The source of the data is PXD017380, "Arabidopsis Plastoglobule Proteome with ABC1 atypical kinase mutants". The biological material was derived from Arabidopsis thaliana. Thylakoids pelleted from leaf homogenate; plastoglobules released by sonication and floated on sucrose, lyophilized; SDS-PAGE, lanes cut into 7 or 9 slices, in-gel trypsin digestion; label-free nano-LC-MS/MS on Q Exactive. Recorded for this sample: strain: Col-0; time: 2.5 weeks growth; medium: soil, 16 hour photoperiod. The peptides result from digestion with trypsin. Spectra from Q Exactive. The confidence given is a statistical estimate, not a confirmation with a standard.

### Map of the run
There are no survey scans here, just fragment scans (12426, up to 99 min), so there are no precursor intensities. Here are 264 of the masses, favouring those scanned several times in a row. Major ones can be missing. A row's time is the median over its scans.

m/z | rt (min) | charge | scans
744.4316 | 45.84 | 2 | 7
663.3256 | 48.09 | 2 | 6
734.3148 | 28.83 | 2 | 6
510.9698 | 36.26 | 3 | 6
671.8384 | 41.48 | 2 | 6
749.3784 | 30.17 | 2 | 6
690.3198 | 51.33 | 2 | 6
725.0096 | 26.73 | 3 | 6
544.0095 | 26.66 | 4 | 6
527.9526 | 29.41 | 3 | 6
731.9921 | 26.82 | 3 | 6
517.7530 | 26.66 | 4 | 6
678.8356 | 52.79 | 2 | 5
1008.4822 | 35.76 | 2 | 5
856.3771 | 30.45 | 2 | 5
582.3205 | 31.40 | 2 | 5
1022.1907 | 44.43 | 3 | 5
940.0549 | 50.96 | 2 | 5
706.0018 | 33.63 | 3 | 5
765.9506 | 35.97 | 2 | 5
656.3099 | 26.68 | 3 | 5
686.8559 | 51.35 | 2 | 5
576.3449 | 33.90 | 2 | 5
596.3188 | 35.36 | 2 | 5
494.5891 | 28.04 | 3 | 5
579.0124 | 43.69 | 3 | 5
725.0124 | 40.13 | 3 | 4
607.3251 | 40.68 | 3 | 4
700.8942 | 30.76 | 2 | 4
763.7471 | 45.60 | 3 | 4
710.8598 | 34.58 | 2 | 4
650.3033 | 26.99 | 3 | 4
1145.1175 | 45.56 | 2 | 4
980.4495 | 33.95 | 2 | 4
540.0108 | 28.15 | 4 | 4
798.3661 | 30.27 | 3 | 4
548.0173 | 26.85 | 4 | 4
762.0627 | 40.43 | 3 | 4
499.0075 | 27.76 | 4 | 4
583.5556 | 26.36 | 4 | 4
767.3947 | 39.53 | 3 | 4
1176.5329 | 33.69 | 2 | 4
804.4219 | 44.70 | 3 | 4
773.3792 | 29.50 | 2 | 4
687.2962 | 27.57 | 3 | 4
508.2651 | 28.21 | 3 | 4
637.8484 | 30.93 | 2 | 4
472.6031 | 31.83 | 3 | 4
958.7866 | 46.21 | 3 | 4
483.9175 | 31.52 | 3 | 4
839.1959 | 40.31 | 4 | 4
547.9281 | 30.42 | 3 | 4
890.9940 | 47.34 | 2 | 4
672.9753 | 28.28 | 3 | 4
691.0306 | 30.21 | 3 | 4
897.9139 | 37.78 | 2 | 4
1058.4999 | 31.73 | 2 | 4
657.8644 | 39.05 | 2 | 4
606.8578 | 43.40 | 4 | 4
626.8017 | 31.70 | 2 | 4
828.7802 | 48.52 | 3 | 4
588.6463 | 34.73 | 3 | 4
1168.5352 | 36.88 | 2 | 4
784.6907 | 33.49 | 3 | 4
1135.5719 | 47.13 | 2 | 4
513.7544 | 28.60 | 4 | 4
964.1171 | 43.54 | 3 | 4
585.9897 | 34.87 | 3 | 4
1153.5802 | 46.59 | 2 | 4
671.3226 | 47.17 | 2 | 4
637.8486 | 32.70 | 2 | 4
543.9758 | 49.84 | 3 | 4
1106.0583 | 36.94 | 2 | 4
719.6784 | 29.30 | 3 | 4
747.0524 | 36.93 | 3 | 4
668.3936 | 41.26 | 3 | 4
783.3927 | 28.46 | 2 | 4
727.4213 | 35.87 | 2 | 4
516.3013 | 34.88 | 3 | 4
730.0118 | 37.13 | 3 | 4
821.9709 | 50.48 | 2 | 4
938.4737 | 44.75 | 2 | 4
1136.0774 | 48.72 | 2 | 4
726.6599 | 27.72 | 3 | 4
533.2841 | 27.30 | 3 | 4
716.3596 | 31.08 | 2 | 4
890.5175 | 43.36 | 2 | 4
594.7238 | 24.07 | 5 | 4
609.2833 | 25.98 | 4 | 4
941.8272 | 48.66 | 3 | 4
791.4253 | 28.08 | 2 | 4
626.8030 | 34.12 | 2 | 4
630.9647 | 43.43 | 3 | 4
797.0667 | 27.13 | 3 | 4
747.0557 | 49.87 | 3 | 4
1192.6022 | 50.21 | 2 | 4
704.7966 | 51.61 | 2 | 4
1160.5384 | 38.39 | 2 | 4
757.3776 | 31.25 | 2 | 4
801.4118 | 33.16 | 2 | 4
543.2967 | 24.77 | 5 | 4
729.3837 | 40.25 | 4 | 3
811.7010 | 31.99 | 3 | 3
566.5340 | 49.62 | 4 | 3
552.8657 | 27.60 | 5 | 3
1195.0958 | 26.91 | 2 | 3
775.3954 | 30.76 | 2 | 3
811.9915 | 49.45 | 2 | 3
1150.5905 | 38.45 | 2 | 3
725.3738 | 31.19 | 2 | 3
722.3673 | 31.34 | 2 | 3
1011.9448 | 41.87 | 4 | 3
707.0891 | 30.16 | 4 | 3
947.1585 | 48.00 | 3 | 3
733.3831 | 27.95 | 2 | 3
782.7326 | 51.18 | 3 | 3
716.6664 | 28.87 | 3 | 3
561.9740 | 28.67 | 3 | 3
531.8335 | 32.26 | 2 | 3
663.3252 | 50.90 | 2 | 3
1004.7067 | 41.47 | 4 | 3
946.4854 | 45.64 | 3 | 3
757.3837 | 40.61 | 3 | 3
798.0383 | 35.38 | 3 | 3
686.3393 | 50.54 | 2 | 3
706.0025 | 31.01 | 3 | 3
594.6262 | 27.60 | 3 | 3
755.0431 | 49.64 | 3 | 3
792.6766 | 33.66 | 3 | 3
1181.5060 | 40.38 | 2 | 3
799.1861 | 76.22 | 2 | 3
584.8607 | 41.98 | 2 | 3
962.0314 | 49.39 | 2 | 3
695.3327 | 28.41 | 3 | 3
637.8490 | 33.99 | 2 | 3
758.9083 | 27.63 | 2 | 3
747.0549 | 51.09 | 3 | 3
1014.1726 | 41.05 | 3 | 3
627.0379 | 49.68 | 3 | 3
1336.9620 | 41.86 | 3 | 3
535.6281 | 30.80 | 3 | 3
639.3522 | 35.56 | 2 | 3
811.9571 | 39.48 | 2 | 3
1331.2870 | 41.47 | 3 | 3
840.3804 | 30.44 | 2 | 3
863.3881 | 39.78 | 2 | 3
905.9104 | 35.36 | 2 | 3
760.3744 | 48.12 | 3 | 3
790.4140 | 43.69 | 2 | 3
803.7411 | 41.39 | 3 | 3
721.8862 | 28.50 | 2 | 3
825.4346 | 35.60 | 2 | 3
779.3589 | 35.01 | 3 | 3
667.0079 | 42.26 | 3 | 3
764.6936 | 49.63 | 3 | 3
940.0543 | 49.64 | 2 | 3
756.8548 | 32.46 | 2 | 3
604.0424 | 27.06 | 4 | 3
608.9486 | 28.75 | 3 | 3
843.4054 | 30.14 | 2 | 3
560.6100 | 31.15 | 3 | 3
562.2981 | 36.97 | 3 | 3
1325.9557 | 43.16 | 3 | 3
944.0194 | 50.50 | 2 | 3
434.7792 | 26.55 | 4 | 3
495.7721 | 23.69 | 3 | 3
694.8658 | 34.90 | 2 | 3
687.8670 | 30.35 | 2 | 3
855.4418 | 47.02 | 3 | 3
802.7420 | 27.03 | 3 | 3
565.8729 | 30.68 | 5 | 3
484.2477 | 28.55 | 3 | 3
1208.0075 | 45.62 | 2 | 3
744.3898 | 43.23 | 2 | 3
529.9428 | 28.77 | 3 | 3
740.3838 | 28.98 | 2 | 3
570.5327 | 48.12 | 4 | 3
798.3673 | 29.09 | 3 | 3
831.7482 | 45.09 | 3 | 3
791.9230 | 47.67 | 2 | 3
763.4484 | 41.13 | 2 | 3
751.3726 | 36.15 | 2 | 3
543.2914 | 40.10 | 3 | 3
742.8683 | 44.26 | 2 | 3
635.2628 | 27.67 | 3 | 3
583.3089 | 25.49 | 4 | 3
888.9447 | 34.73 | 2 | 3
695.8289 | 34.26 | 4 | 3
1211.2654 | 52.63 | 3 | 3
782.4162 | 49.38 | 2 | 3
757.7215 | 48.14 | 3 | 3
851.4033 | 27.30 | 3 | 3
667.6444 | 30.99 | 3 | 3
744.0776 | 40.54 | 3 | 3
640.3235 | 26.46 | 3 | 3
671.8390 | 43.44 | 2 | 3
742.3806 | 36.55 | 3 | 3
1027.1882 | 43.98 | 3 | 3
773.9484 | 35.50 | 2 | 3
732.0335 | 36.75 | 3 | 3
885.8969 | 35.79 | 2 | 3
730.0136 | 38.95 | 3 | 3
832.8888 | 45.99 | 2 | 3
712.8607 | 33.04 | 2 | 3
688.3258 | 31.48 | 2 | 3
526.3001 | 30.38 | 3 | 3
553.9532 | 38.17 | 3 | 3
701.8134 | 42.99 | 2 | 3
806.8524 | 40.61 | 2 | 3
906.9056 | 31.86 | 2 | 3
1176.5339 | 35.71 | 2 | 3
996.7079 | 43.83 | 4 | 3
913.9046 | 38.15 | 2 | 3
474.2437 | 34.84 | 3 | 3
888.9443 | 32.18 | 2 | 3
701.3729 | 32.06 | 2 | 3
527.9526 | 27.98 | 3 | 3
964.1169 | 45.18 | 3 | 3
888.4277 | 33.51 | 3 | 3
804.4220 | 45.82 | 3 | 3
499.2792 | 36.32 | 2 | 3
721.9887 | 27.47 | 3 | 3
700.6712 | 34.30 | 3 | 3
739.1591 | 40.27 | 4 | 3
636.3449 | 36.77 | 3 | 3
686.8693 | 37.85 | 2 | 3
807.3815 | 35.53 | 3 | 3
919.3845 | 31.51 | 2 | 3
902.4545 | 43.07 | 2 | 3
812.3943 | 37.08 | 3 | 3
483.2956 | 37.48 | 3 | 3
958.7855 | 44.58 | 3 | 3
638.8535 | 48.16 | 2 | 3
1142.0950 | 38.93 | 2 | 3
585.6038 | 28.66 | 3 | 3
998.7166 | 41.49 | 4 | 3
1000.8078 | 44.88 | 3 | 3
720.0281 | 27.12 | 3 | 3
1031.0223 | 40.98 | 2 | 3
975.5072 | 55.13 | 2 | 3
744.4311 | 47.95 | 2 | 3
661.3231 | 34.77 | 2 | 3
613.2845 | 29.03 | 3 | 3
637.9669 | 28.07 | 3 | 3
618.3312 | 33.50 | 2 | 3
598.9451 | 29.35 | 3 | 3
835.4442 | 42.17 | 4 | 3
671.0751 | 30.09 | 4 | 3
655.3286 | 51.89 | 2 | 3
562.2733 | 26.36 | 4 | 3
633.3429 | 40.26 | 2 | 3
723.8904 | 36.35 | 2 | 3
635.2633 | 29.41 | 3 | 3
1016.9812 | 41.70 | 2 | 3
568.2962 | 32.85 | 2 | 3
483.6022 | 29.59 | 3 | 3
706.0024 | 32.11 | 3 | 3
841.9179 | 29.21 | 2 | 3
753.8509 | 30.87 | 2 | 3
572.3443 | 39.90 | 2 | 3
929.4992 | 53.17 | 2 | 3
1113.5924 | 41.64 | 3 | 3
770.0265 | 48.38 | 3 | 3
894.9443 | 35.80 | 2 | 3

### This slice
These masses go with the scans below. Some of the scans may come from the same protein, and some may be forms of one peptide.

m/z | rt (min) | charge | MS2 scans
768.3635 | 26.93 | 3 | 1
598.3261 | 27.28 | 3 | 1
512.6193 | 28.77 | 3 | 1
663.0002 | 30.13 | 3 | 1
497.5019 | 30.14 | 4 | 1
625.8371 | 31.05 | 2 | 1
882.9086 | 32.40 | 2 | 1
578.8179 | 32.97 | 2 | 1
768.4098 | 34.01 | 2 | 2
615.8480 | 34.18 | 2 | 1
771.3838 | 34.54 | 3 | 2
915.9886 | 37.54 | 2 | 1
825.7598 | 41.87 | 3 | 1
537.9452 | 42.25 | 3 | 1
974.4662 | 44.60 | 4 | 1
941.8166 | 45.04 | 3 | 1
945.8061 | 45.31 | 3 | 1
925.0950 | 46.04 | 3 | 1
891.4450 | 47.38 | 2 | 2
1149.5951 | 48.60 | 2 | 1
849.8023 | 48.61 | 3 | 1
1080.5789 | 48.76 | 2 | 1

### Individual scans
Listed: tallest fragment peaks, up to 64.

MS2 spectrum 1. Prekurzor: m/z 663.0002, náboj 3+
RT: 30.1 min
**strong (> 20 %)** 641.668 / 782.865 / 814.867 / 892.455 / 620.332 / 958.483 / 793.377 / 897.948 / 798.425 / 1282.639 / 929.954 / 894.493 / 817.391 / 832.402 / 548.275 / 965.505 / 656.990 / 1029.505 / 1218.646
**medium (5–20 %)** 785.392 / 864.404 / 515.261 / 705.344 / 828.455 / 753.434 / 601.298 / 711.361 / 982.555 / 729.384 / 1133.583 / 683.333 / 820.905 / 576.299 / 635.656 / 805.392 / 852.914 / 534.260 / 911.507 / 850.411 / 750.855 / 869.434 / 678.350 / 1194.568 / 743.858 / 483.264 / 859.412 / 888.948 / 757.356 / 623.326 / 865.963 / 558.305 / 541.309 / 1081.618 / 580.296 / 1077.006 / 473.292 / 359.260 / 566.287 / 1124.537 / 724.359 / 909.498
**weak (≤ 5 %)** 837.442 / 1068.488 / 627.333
Best hit: KGPAFGM[Oxidation]PGVHVDGM[Oxidation]DVLK
Confidence: very strong, 99%
Fragment annotation: y3 at 359.260, b5-H2O at 483.264, y9++ at 515.261, b11++ at 548.275, b6 at 558.305, y17+++ at 601.298, parent-CH4SO+++ at 641.668, parent-H2O+++ at 656.990, y6 at 678.350, b7 at 705.344, y7-CH4SO at 729.384, y14++ at 743.858, b15++ at 757.356, y15-CH4SO++ at 785.392, y7 at 793.377, b16++ at 814.867, y15++ at 817.391, y8-CH4SO at 828.455, y16++ at 852.914, b9 at 859.412, b17++ at 864.404, y8 at 892.455, y18-CH4SO++ at 897.948, y18++ at 929.954, b10 at 958.483, y9-CH4SO at 965.505, y9 at 1029.505, y12-CH4SO at 1218.646, y12 at 1282.639

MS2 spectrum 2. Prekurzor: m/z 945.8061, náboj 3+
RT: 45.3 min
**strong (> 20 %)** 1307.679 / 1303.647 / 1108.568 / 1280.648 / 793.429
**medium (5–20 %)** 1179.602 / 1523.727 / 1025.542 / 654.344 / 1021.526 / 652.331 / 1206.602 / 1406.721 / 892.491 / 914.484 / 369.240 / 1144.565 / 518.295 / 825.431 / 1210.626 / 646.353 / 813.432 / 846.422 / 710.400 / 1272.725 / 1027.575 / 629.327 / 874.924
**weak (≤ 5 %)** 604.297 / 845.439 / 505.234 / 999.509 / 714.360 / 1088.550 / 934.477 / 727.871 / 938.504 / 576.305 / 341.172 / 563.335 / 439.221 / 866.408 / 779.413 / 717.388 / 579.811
Best hit: LFEDVLQNGAGPAN[Deamidated]GATASEVFQSLGGGK
Confidence: strong, 95%
Fragment annotation: b4 at 505.234, y6 at 518.295, a5 at 576.305, b5 at 604.297, y7-NH3 at 629.327, y7 at 646.353, b6 at 717.388, y8 at 793.429, b7 at 845.439, y18++ at 846.422, y19-NH3++ at 866.408, y19++ at 874.924, y9 at 892.491, y10 at 1021.526, y11 at 1108.568, b11 at 1144.565, y12 at 1179.602, y13 at 1280.648, y16 at 1523.727

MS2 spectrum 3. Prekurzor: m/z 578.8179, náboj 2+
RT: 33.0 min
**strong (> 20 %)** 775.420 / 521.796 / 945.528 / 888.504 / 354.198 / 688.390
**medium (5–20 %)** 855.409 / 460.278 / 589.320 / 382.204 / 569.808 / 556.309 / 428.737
Best hit: GGPGLSVEALEK
Confidence: very strong, 99%
Fragment annotation: y4 at 460.278, y10++ at 521.796, parent-H2O++ at 569.808, y5 at 589.320, y6 at 688.390, y7 at 775.420, y8 at 888.504, y9 at 945.528

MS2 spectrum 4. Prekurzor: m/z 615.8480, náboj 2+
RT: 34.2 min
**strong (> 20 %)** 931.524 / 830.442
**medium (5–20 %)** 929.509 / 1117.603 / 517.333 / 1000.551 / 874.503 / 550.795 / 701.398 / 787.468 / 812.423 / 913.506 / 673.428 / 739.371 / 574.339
Best hit: IWGSNGVLVTGK
Confidence: very strong, 99%
Fragment annotation: y5 at 517.333, y11-NH3++ at 550.795, y7 at 673.428, y8 at 787.468, y9 at 874.503, y10-H2O at 913.506, y10 at 931.524, y11 at 1117.603
Probably mixed in: DLAVEGNEIIR, 2+, precursor 614.83. Ions: y6 at 701.398, y7 at 830.442, y8 at 929.509, y9 at 1000.551

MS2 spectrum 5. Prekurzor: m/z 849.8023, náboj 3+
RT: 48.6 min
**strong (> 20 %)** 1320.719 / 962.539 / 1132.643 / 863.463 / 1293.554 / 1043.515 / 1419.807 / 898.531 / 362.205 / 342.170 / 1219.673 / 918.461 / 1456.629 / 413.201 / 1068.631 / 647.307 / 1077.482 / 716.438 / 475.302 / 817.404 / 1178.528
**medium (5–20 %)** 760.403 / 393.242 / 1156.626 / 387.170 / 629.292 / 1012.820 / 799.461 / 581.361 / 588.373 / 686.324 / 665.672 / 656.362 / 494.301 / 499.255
Best hit: GTVM[Oxidation]ELGITPIVTSGLVM[Oxidation]QLLAGSK
Confidence: very strong, 99%
Fragment annotation: y4 at 362.205, b4-H2O at 387.170, y6 at 588.373, b6-H2O at 629.292, b6 at 647.307, b7-H2O at 686.324, y7 at 716.438, b8 at 817.404, y8 at 863.463, y9-CH4SO at 898.531, b9 at 918.461, y9 at 962.539, y11 at 1132.643, y12 at 1219.673, y13 at 1320.719, y14 at 1419.807

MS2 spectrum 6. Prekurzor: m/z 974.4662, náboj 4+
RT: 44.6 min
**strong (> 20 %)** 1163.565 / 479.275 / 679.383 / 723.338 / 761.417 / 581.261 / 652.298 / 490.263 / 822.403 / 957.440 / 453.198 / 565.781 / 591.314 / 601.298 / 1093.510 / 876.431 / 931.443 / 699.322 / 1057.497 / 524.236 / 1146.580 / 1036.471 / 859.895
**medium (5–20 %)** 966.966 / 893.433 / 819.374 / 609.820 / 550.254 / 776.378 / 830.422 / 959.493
Best hit: no reliable match

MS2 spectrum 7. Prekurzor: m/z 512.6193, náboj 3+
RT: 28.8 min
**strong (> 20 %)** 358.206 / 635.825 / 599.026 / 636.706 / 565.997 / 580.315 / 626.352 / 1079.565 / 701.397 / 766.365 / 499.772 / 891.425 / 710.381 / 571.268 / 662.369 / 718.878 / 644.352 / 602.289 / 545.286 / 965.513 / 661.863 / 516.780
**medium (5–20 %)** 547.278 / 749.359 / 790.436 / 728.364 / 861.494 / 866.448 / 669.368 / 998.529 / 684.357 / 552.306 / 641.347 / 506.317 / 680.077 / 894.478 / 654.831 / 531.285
Best hit: VNAGPVHAYVAVPGGK
Confidence: very strong, 99%
Fragment annotation: y4 at 358.206, y10++ at 499.772, b11-H2O++ at 531.285, y13++ at 626.352, y14++ at 661.863, y14++ isotope at 662.369, y15-NH3++ at 710.381, y15++ at 718.878, y8 at 790.436, y9 at 861.494, b9-H2O at 891.425, y10 at 998.529, b11 at 1079.565

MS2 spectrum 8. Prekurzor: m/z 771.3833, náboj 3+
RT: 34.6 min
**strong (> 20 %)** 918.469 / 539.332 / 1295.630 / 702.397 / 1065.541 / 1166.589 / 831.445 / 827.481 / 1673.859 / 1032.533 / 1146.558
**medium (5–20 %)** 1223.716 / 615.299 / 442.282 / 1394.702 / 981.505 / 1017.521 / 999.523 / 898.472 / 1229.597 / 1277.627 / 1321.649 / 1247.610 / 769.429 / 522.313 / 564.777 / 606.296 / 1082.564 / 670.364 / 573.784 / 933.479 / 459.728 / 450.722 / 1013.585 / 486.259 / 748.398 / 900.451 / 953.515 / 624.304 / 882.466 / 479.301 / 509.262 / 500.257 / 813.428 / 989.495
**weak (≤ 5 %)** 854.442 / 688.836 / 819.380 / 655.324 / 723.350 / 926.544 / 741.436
Best hit: M[Oxidation]TPTKPM[Oxidation]VVETFSEYPPLGR
Confidence: very strong, 99%
Fragment annotation: y4 at 442.282, b8-H2O++ at 450.722, b8++ at 459.728, b9-H2O++ at 500.257, b9++ at 509.262, y5-NH3 at 522.313, y5 at 539.332, b10-H2O++ at 564.777, b10++ at 573.784, b11-H2O++ at 615.299, b11++ at 624.304, b6-NH3 at 655.324, PTKPM[Oxidation]V internal at 670.364, b12-H2O++ at 688.836, y6 at 702.397, y7-H2O at 813.428, b7 at 819.380, y7 at 831.445, y8-H2O at 900.451, y8 at 918.469, y16++ at 933.479, b9-CH4SO at 953.515, b9 at 1017.521, y18++ at 1032.533, y9 at 1065.541, b10-CH4SO at 1082.564, b10 at 1146.558, y10 at 1166.589, b11-H2O at 1229.597, b11 at 1247.610, y11-H2O at 1277.627, y11 at 1295.630, y12 at 1394.702, y15-CH4SO at 1673.859

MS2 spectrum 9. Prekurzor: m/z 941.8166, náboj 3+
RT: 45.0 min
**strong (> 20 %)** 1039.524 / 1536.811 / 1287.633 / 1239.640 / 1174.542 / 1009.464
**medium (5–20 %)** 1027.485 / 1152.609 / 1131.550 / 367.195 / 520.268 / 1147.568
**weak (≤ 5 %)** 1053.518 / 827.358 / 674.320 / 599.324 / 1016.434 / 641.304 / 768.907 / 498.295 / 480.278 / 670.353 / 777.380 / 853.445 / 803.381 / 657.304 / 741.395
Best hit: YAYKDDALSFIPSISLPSNAASFAFK
Confidence: strong, 90%
Fragment annotation: PSISL internal at 498.295, y10++ at 520.268, y5 at 599.324, b5 at 641.304, y6 at 670.353, y7 at 741.395, y15++ at 768.907, b7 at 827.358, b9-H2O at 1009.464, b9 at 1027.485, y10 at 1039.524, b22-H2O++ at 1147.568, y11 at 1152.609, b10 at 1174.542, y12 at 1239.640, b11 at 1287.633, y15 at 1536.811

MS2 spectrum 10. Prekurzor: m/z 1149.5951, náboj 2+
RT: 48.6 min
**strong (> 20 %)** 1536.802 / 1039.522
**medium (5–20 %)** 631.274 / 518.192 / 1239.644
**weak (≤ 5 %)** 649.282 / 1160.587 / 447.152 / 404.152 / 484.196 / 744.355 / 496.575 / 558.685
Relative to scan 9, this peptide measures about 525.25 Da lighter. Recurring here: that scan's y10, y12 and y15. Moved by the same mass: that scan's b10 to 649.282 (b6 here).
Best hit: DDALSFIPSISLPSNAASFAFK
Confidence: weak, 60%
Fragment annotation: b5-H2O at 484.196, b6-H2O at 631.274, b6 at 649.282, b7-H2O at 744.355, y10 at 1039.522, y12 at 1239.644, y15 at 1536.802

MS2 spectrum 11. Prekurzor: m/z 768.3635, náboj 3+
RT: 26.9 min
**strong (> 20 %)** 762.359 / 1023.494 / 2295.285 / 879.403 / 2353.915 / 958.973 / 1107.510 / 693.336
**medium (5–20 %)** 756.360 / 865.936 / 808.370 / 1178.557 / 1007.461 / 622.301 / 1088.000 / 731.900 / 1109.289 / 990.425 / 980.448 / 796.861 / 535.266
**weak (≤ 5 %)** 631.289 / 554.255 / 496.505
Best hit: QEEGEGRPLQATQADASMGATR
Confidence: strong, 90%
Fragment annotation: y5 at 535.266, b10-NH3++ at 554.255, y6 at 622.301, y7 at 693.336, parent-H2O+++ at 762.359, b15-H2O++ at 796.861, y8 at 808.370, y17++ at 865.936, y9 at 879.403, y19++ at 958.973, y10-NH3 at 990.425, y10 at 1007.461, y20++ at 1023.494, y21++ at 1088.000, b10-NH3 at 1107.510, b11-NH3 at 1178.557

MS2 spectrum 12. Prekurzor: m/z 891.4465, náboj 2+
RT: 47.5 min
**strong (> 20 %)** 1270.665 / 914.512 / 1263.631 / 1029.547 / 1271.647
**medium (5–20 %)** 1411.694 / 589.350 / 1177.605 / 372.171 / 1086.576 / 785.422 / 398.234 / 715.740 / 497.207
Best hit: IEEFSFDPLDFGIPR
Confidence: strong, 90%
Fragment annotation: b3 at 372.171, FSFD internal at 497.207, y5 at 589.350, y8 at 914.512, y9 at 1029.547, y11 at 1263.631

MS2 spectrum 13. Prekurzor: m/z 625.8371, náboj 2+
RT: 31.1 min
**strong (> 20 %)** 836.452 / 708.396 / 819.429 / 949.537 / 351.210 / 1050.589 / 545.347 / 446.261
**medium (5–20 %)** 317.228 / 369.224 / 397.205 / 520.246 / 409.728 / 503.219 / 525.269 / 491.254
Best hit: EATIQYVEVAK
Confidence: very strong, 99%
Fragment annotation: b4-H2O at 397.205, y7-H2O++ at 409.728, y4 at 446.261, YVEV internal at 491.254, b5-H2O at 525.269, y6 at 708.396, y7-NH3 at 819.429, y7 at 836.452, y8 at 949.537, y9 at 1050.589

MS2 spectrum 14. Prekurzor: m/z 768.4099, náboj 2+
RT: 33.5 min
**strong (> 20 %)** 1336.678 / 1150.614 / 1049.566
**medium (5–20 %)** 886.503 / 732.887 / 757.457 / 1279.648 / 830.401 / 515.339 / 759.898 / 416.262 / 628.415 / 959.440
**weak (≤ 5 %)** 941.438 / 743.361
Best hit: AKGETYEEIVGLAR
Confidence: very strong, 99%
Fragment annotation: y4 at 416.262, y6 at 628.415, y13++ at 732.887, y7 at 757.457, parent-NH3++ at 759.898, y8 at 886.503, y9 at 1049.566, y10 at 1150.614, y11 at 1279.648, y12 at 1336.678

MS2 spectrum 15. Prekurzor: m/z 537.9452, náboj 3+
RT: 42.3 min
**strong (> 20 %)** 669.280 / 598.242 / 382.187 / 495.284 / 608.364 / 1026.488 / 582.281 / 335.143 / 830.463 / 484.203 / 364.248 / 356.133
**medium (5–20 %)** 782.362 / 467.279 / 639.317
Best hit: M[Oxidation]HAQNAIMLHLLGF
Confidence: very strong, 99%
Fragment annotation: b6++ at 335.143, b4 at 484.203, b10++ at 582.281, b5 at 598.242, b6 at 669.280, b7 at 782.362, y7 at 830.463, b9 at 1026.488

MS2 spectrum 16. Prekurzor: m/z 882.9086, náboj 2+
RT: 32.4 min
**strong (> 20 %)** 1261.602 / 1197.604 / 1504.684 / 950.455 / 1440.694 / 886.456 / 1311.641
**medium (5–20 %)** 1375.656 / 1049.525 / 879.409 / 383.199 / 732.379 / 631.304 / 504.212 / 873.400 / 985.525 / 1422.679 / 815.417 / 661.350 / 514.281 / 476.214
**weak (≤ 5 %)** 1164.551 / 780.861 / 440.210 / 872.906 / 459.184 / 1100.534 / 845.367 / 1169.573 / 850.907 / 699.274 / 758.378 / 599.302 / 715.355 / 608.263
Best hit: IM[Oxidation]ENPDVAM[Oxidation]AFQNPR
Confidence: very strong, 99%
Fragment annotation: y7++ at 440.210, b4 at 504.212, y4 at 514.281, y11-CH4SO++ at 599.302, y11++ at 631.304, y5 at 661.350, b6-NH3 at 699.274, y6-NH3 at 715.355, y6 at 732.379, y7-CH4SO at 815.417, parent-CH4SO++ at 850.907, y7 at 879.409, y8-CH4SO at 886.456, y8 at 950.455, y9-CH4SO at 985.525, y9 at 1049.525, y10 at 1164.551, y11-CH4SO at 1197.604, y11 at 1261.602, y12-CH4SO at 1311.641, y12 at 1375.656, y13-CH4SO at 1440.694, y13 at 1504.684

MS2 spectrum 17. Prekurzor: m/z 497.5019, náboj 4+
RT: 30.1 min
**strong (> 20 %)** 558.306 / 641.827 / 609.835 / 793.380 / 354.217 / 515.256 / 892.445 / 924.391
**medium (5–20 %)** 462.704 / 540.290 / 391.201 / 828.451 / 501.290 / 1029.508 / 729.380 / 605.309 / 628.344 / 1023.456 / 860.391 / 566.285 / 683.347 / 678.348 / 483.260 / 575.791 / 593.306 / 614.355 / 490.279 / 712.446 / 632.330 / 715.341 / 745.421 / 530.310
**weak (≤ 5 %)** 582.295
The same neutral mass as scan 1, in a different charge state and at about the same time. The peaks in common include that scan's b6, y6, y7, y8, y9 and y9++.
Best hit: KGPAFGM[Oxidation]PGVHVDGM[Oxidation]DVLK
Confidence: very strong, 99%
Fragment annotation: b4 at 354.217, y9-CH4SO++ at 483.260, PGVHV internal at 490.279, b5 at 501.290, y9++ at 515.256, a6 at 530.310, b6-H2O at 540.290, b6 at 558.306, y11++ at 593.306, PGVHVD internal at 605.309, y6-CH4SO at 614.355, y12++ at 641.827, y6 at 678.348, y13-CH4SO++ at 683.347, y13++ at 715.341, y7-CH4SO at 729.380, y7 at 793.380, y8-CH4SO at 828.451, y8 at 892.445, y9 at 1029.508

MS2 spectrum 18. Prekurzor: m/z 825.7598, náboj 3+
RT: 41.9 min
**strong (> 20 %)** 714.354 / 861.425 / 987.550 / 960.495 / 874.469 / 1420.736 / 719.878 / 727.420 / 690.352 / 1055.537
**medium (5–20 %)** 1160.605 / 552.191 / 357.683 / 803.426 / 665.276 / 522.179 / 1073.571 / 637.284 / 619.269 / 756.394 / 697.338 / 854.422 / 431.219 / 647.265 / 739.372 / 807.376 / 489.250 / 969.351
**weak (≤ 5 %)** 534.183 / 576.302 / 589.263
Best hit: GVEVTNGVVEAPYSIVFPQAENR
Confidence: strong, 90%
Fragment annotation: y6++ at 357.683, y7++ at 431.219, y4 at 489.250, y6-NH3 at 697.338, y6 at 714.354, b8-NH3 at 739.372, b8 at 756.394, y7 at 861.425, y8 at 960.495, b11 at 1055.537, y9 at 1073.571, y10 at 1160.605, y12 at 1420.736

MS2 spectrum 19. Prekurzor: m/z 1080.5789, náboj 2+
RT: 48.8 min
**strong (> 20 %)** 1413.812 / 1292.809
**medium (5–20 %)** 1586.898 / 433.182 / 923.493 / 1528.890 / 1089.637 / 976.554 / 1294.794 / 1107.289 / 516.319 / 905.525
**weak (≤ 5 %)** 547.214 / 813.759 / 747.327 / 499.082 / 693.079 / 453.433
Best hit: ISNPYGDPNILAEFIAGQLK
Confidence: strong, 90%
Fragment annotation: y5 at 516.319, b7 at 747.327, y8 at 905.525, y17++ at 923.493, y9 at 976.554, y10 at 1089.637, y13 at 1413.812

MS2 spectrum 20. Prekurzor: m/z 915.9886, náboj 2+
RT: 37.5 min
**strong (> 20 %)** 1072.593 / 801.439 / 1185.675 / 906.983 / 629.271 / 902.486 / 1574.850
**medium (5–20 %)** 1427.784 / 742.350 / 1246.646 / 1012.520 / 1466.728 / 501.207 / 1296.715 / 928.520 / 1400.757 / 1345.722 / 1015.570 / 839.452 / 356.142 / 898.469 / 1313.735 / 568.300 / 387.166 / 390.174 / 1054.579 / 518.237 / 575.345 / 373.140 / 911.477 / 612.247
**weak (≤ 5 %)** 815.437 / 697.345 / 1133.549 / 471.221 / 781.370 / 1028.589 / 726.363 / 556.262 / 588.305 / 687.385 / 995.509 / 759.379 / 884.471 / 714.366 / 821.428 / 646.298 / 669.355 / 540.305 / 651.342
Best hit: QQFNQIGLTPEEVISK
Confidence: very strong, 99%
Fragment annotation: b3-NH3 at 387.166, b4-NH3 at 501.207, b4 at 518.237, PEEVI internal at 568.300, y5 at 575.345, b5-NH3 at 629.271, b5 at 646.298, b6-NH3 at 742.350, b6 at 759.379, y7 at 801.439, y8-H2O at 884.471, y8 at 902.486, parent-H2O++ at 906.983, b8-H2O at 911.477, b9-H2O at 1012.520, y9 at 1015.570, y10-H2O at 1054.579, y10 at 1072.593, y11 at 1185.675, y12-NH3 at 1296.715, y12 at 1313.735, y13 at 1427.784, b13-H2O at 1466.728, y14 at 1574.850

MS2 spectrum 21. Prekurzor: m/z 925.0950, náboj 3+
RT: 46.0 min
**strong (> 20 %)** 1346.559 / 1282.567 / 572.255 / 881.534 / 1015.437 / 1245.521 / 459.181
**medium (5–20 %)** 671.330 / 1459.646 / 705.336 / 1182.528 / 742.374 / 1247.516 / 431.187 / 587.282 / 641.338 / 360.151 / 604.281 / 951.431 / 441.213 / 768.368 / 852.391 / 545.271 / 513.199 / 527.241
Best hit: DDVELVAVNDPFITTEYM[Oxidation]TYM[Oxidation]FK
Confidence: very strong, 99%
Fragment annotation: y3 at 441.213, b4 at 459.181, b5 at 572.255, y4 at 604.281, b6 at 671.330, y5 at 705.336, b7 at 742.374, y13++ at 852.391, y7-CH4SO at 951.431, y7 at 1015.437, y9 at 1245.521, y10-CH4SO at 1282.567, y10 at 1346.559, y11 at 1459.646

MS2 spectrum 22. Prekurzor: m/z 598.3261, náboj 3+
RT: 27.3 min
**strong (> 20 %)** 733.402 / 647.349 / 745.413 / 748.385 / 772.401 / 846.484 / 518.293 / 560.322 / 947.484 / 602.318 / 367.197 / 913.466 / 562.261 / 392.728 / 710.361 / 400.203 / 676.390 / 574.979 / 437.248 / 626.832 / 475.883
Best hit: VISHPQALAQTEGSLNK
Confidence: strong, 90%
Fragment annotation: b7++ at 367.197, b4 at 437.248, y5 at 518.293, y6 at 647.349, b14++ at 710.361, b7 at 733.402, y7 at 748.385, b8 at 846.484, y9 at 947.484

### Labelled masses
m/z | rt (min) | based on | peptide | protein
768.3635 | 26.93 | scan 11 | QEEGEGRPLQATQADASMGATR | FTSZ2-2
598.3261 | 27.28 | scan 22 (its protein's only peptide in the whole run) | VISHPQALAQTEGSLNK | ADT5 (rests on one peptide)
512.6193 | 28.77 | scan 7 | VNAGPVHAYVAVPGGK | 3-dehydroquinate synthase (B9DHA5)
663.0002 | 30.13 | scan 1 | KGPAFGM[Oxidation]PGVHVDGM[Oxidation]DVLK | Pyruvate dehydrogenase E1 component subunit alpha (A0A7G2DRX4)
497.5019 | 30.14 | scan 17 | KGPAFGM[Oxidation]PGVHVDGM[Oxidation]DVLK | Pyruvate dehydrogenase E1 component subunit alpha (A0A7G2DRX4)
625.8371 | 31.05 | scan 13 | EATIQYVEVAK | F19P19.12
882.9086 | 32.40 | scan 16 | IM[Oxidation]ENPDVAM[Oxidation]AFQNPR | TIC40
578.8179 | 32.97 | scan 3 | GGPGLSVEALEK | TIC40
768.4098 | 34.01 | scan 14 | AKGETYEEIVGLAR | PAT1
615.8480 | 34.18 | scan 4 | IWGSNGVLVTGK | GEBPL
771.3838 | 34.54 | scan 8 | M[Oxidation]TPTKPM[Oxidation]VVETFSEYPPLGR | A1
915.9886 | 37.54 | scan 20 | QQFNQIGLTPEEVISK | TIC40
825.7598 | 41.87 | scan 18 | GVEVTNGVVEAPYSIVFPQAENR | OTC
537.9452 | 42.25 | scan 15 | M[Oxidation]HAQNAIMLHLLGF | OTC
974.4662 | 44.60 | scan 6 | unknown | -
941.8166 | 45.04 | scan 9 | YAYKDDALSFIPSISLPSNAASFAFK | OEP37
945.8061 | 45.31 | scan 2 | LFEDVLQNGAGPAN[Deamidated]GATASEVFQSLGGGK | TIC40
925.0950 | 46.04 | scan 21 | DDVELVAVNDPFITTEYM[Oxidation]TYM[Oxidation]FK | GAPC2 (or a close relative)
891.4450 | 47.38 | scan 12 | IEEFSFDPLDFGIPR | PAT1
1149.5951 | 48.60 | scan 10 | DDALSFIPSISLPSNAASFAFK (uncertain) | OEP37, if the peptide is right
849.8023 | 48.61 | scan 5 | GTVM[Oxidation]ELGITPIVTSGLVM[Oxidation]QLLAGSK | Translocon Sec61/SecY plug domain-containing protein (A0A654EF34)
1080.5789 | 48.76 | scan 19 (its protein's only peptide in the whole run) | ISNPYGDPNILAEFIAGQLK | rps3 (rests on one peptide)

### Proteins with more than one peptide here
- Scans 2, 3, 16 and 20: 4 peptides of Protein TIC 40, chloroplastic (TIC40, Q9FMD5). These scans cover residues 266-306 and 377-407 of its 447 residues.
- Scans 12 and 14: 2 peptides of Anthranilate phosphoribosyltransferase, chloroplastic (PAT1, Q02166). These scans cover residues 151-164 and 346-360 of its 444 residues.
- Scans 15 and 18: 2 peptides of Ornithine transcarbamylase, chloroplastic (OTC, O50039). These scans cover residues 339-375 of its 375 residues.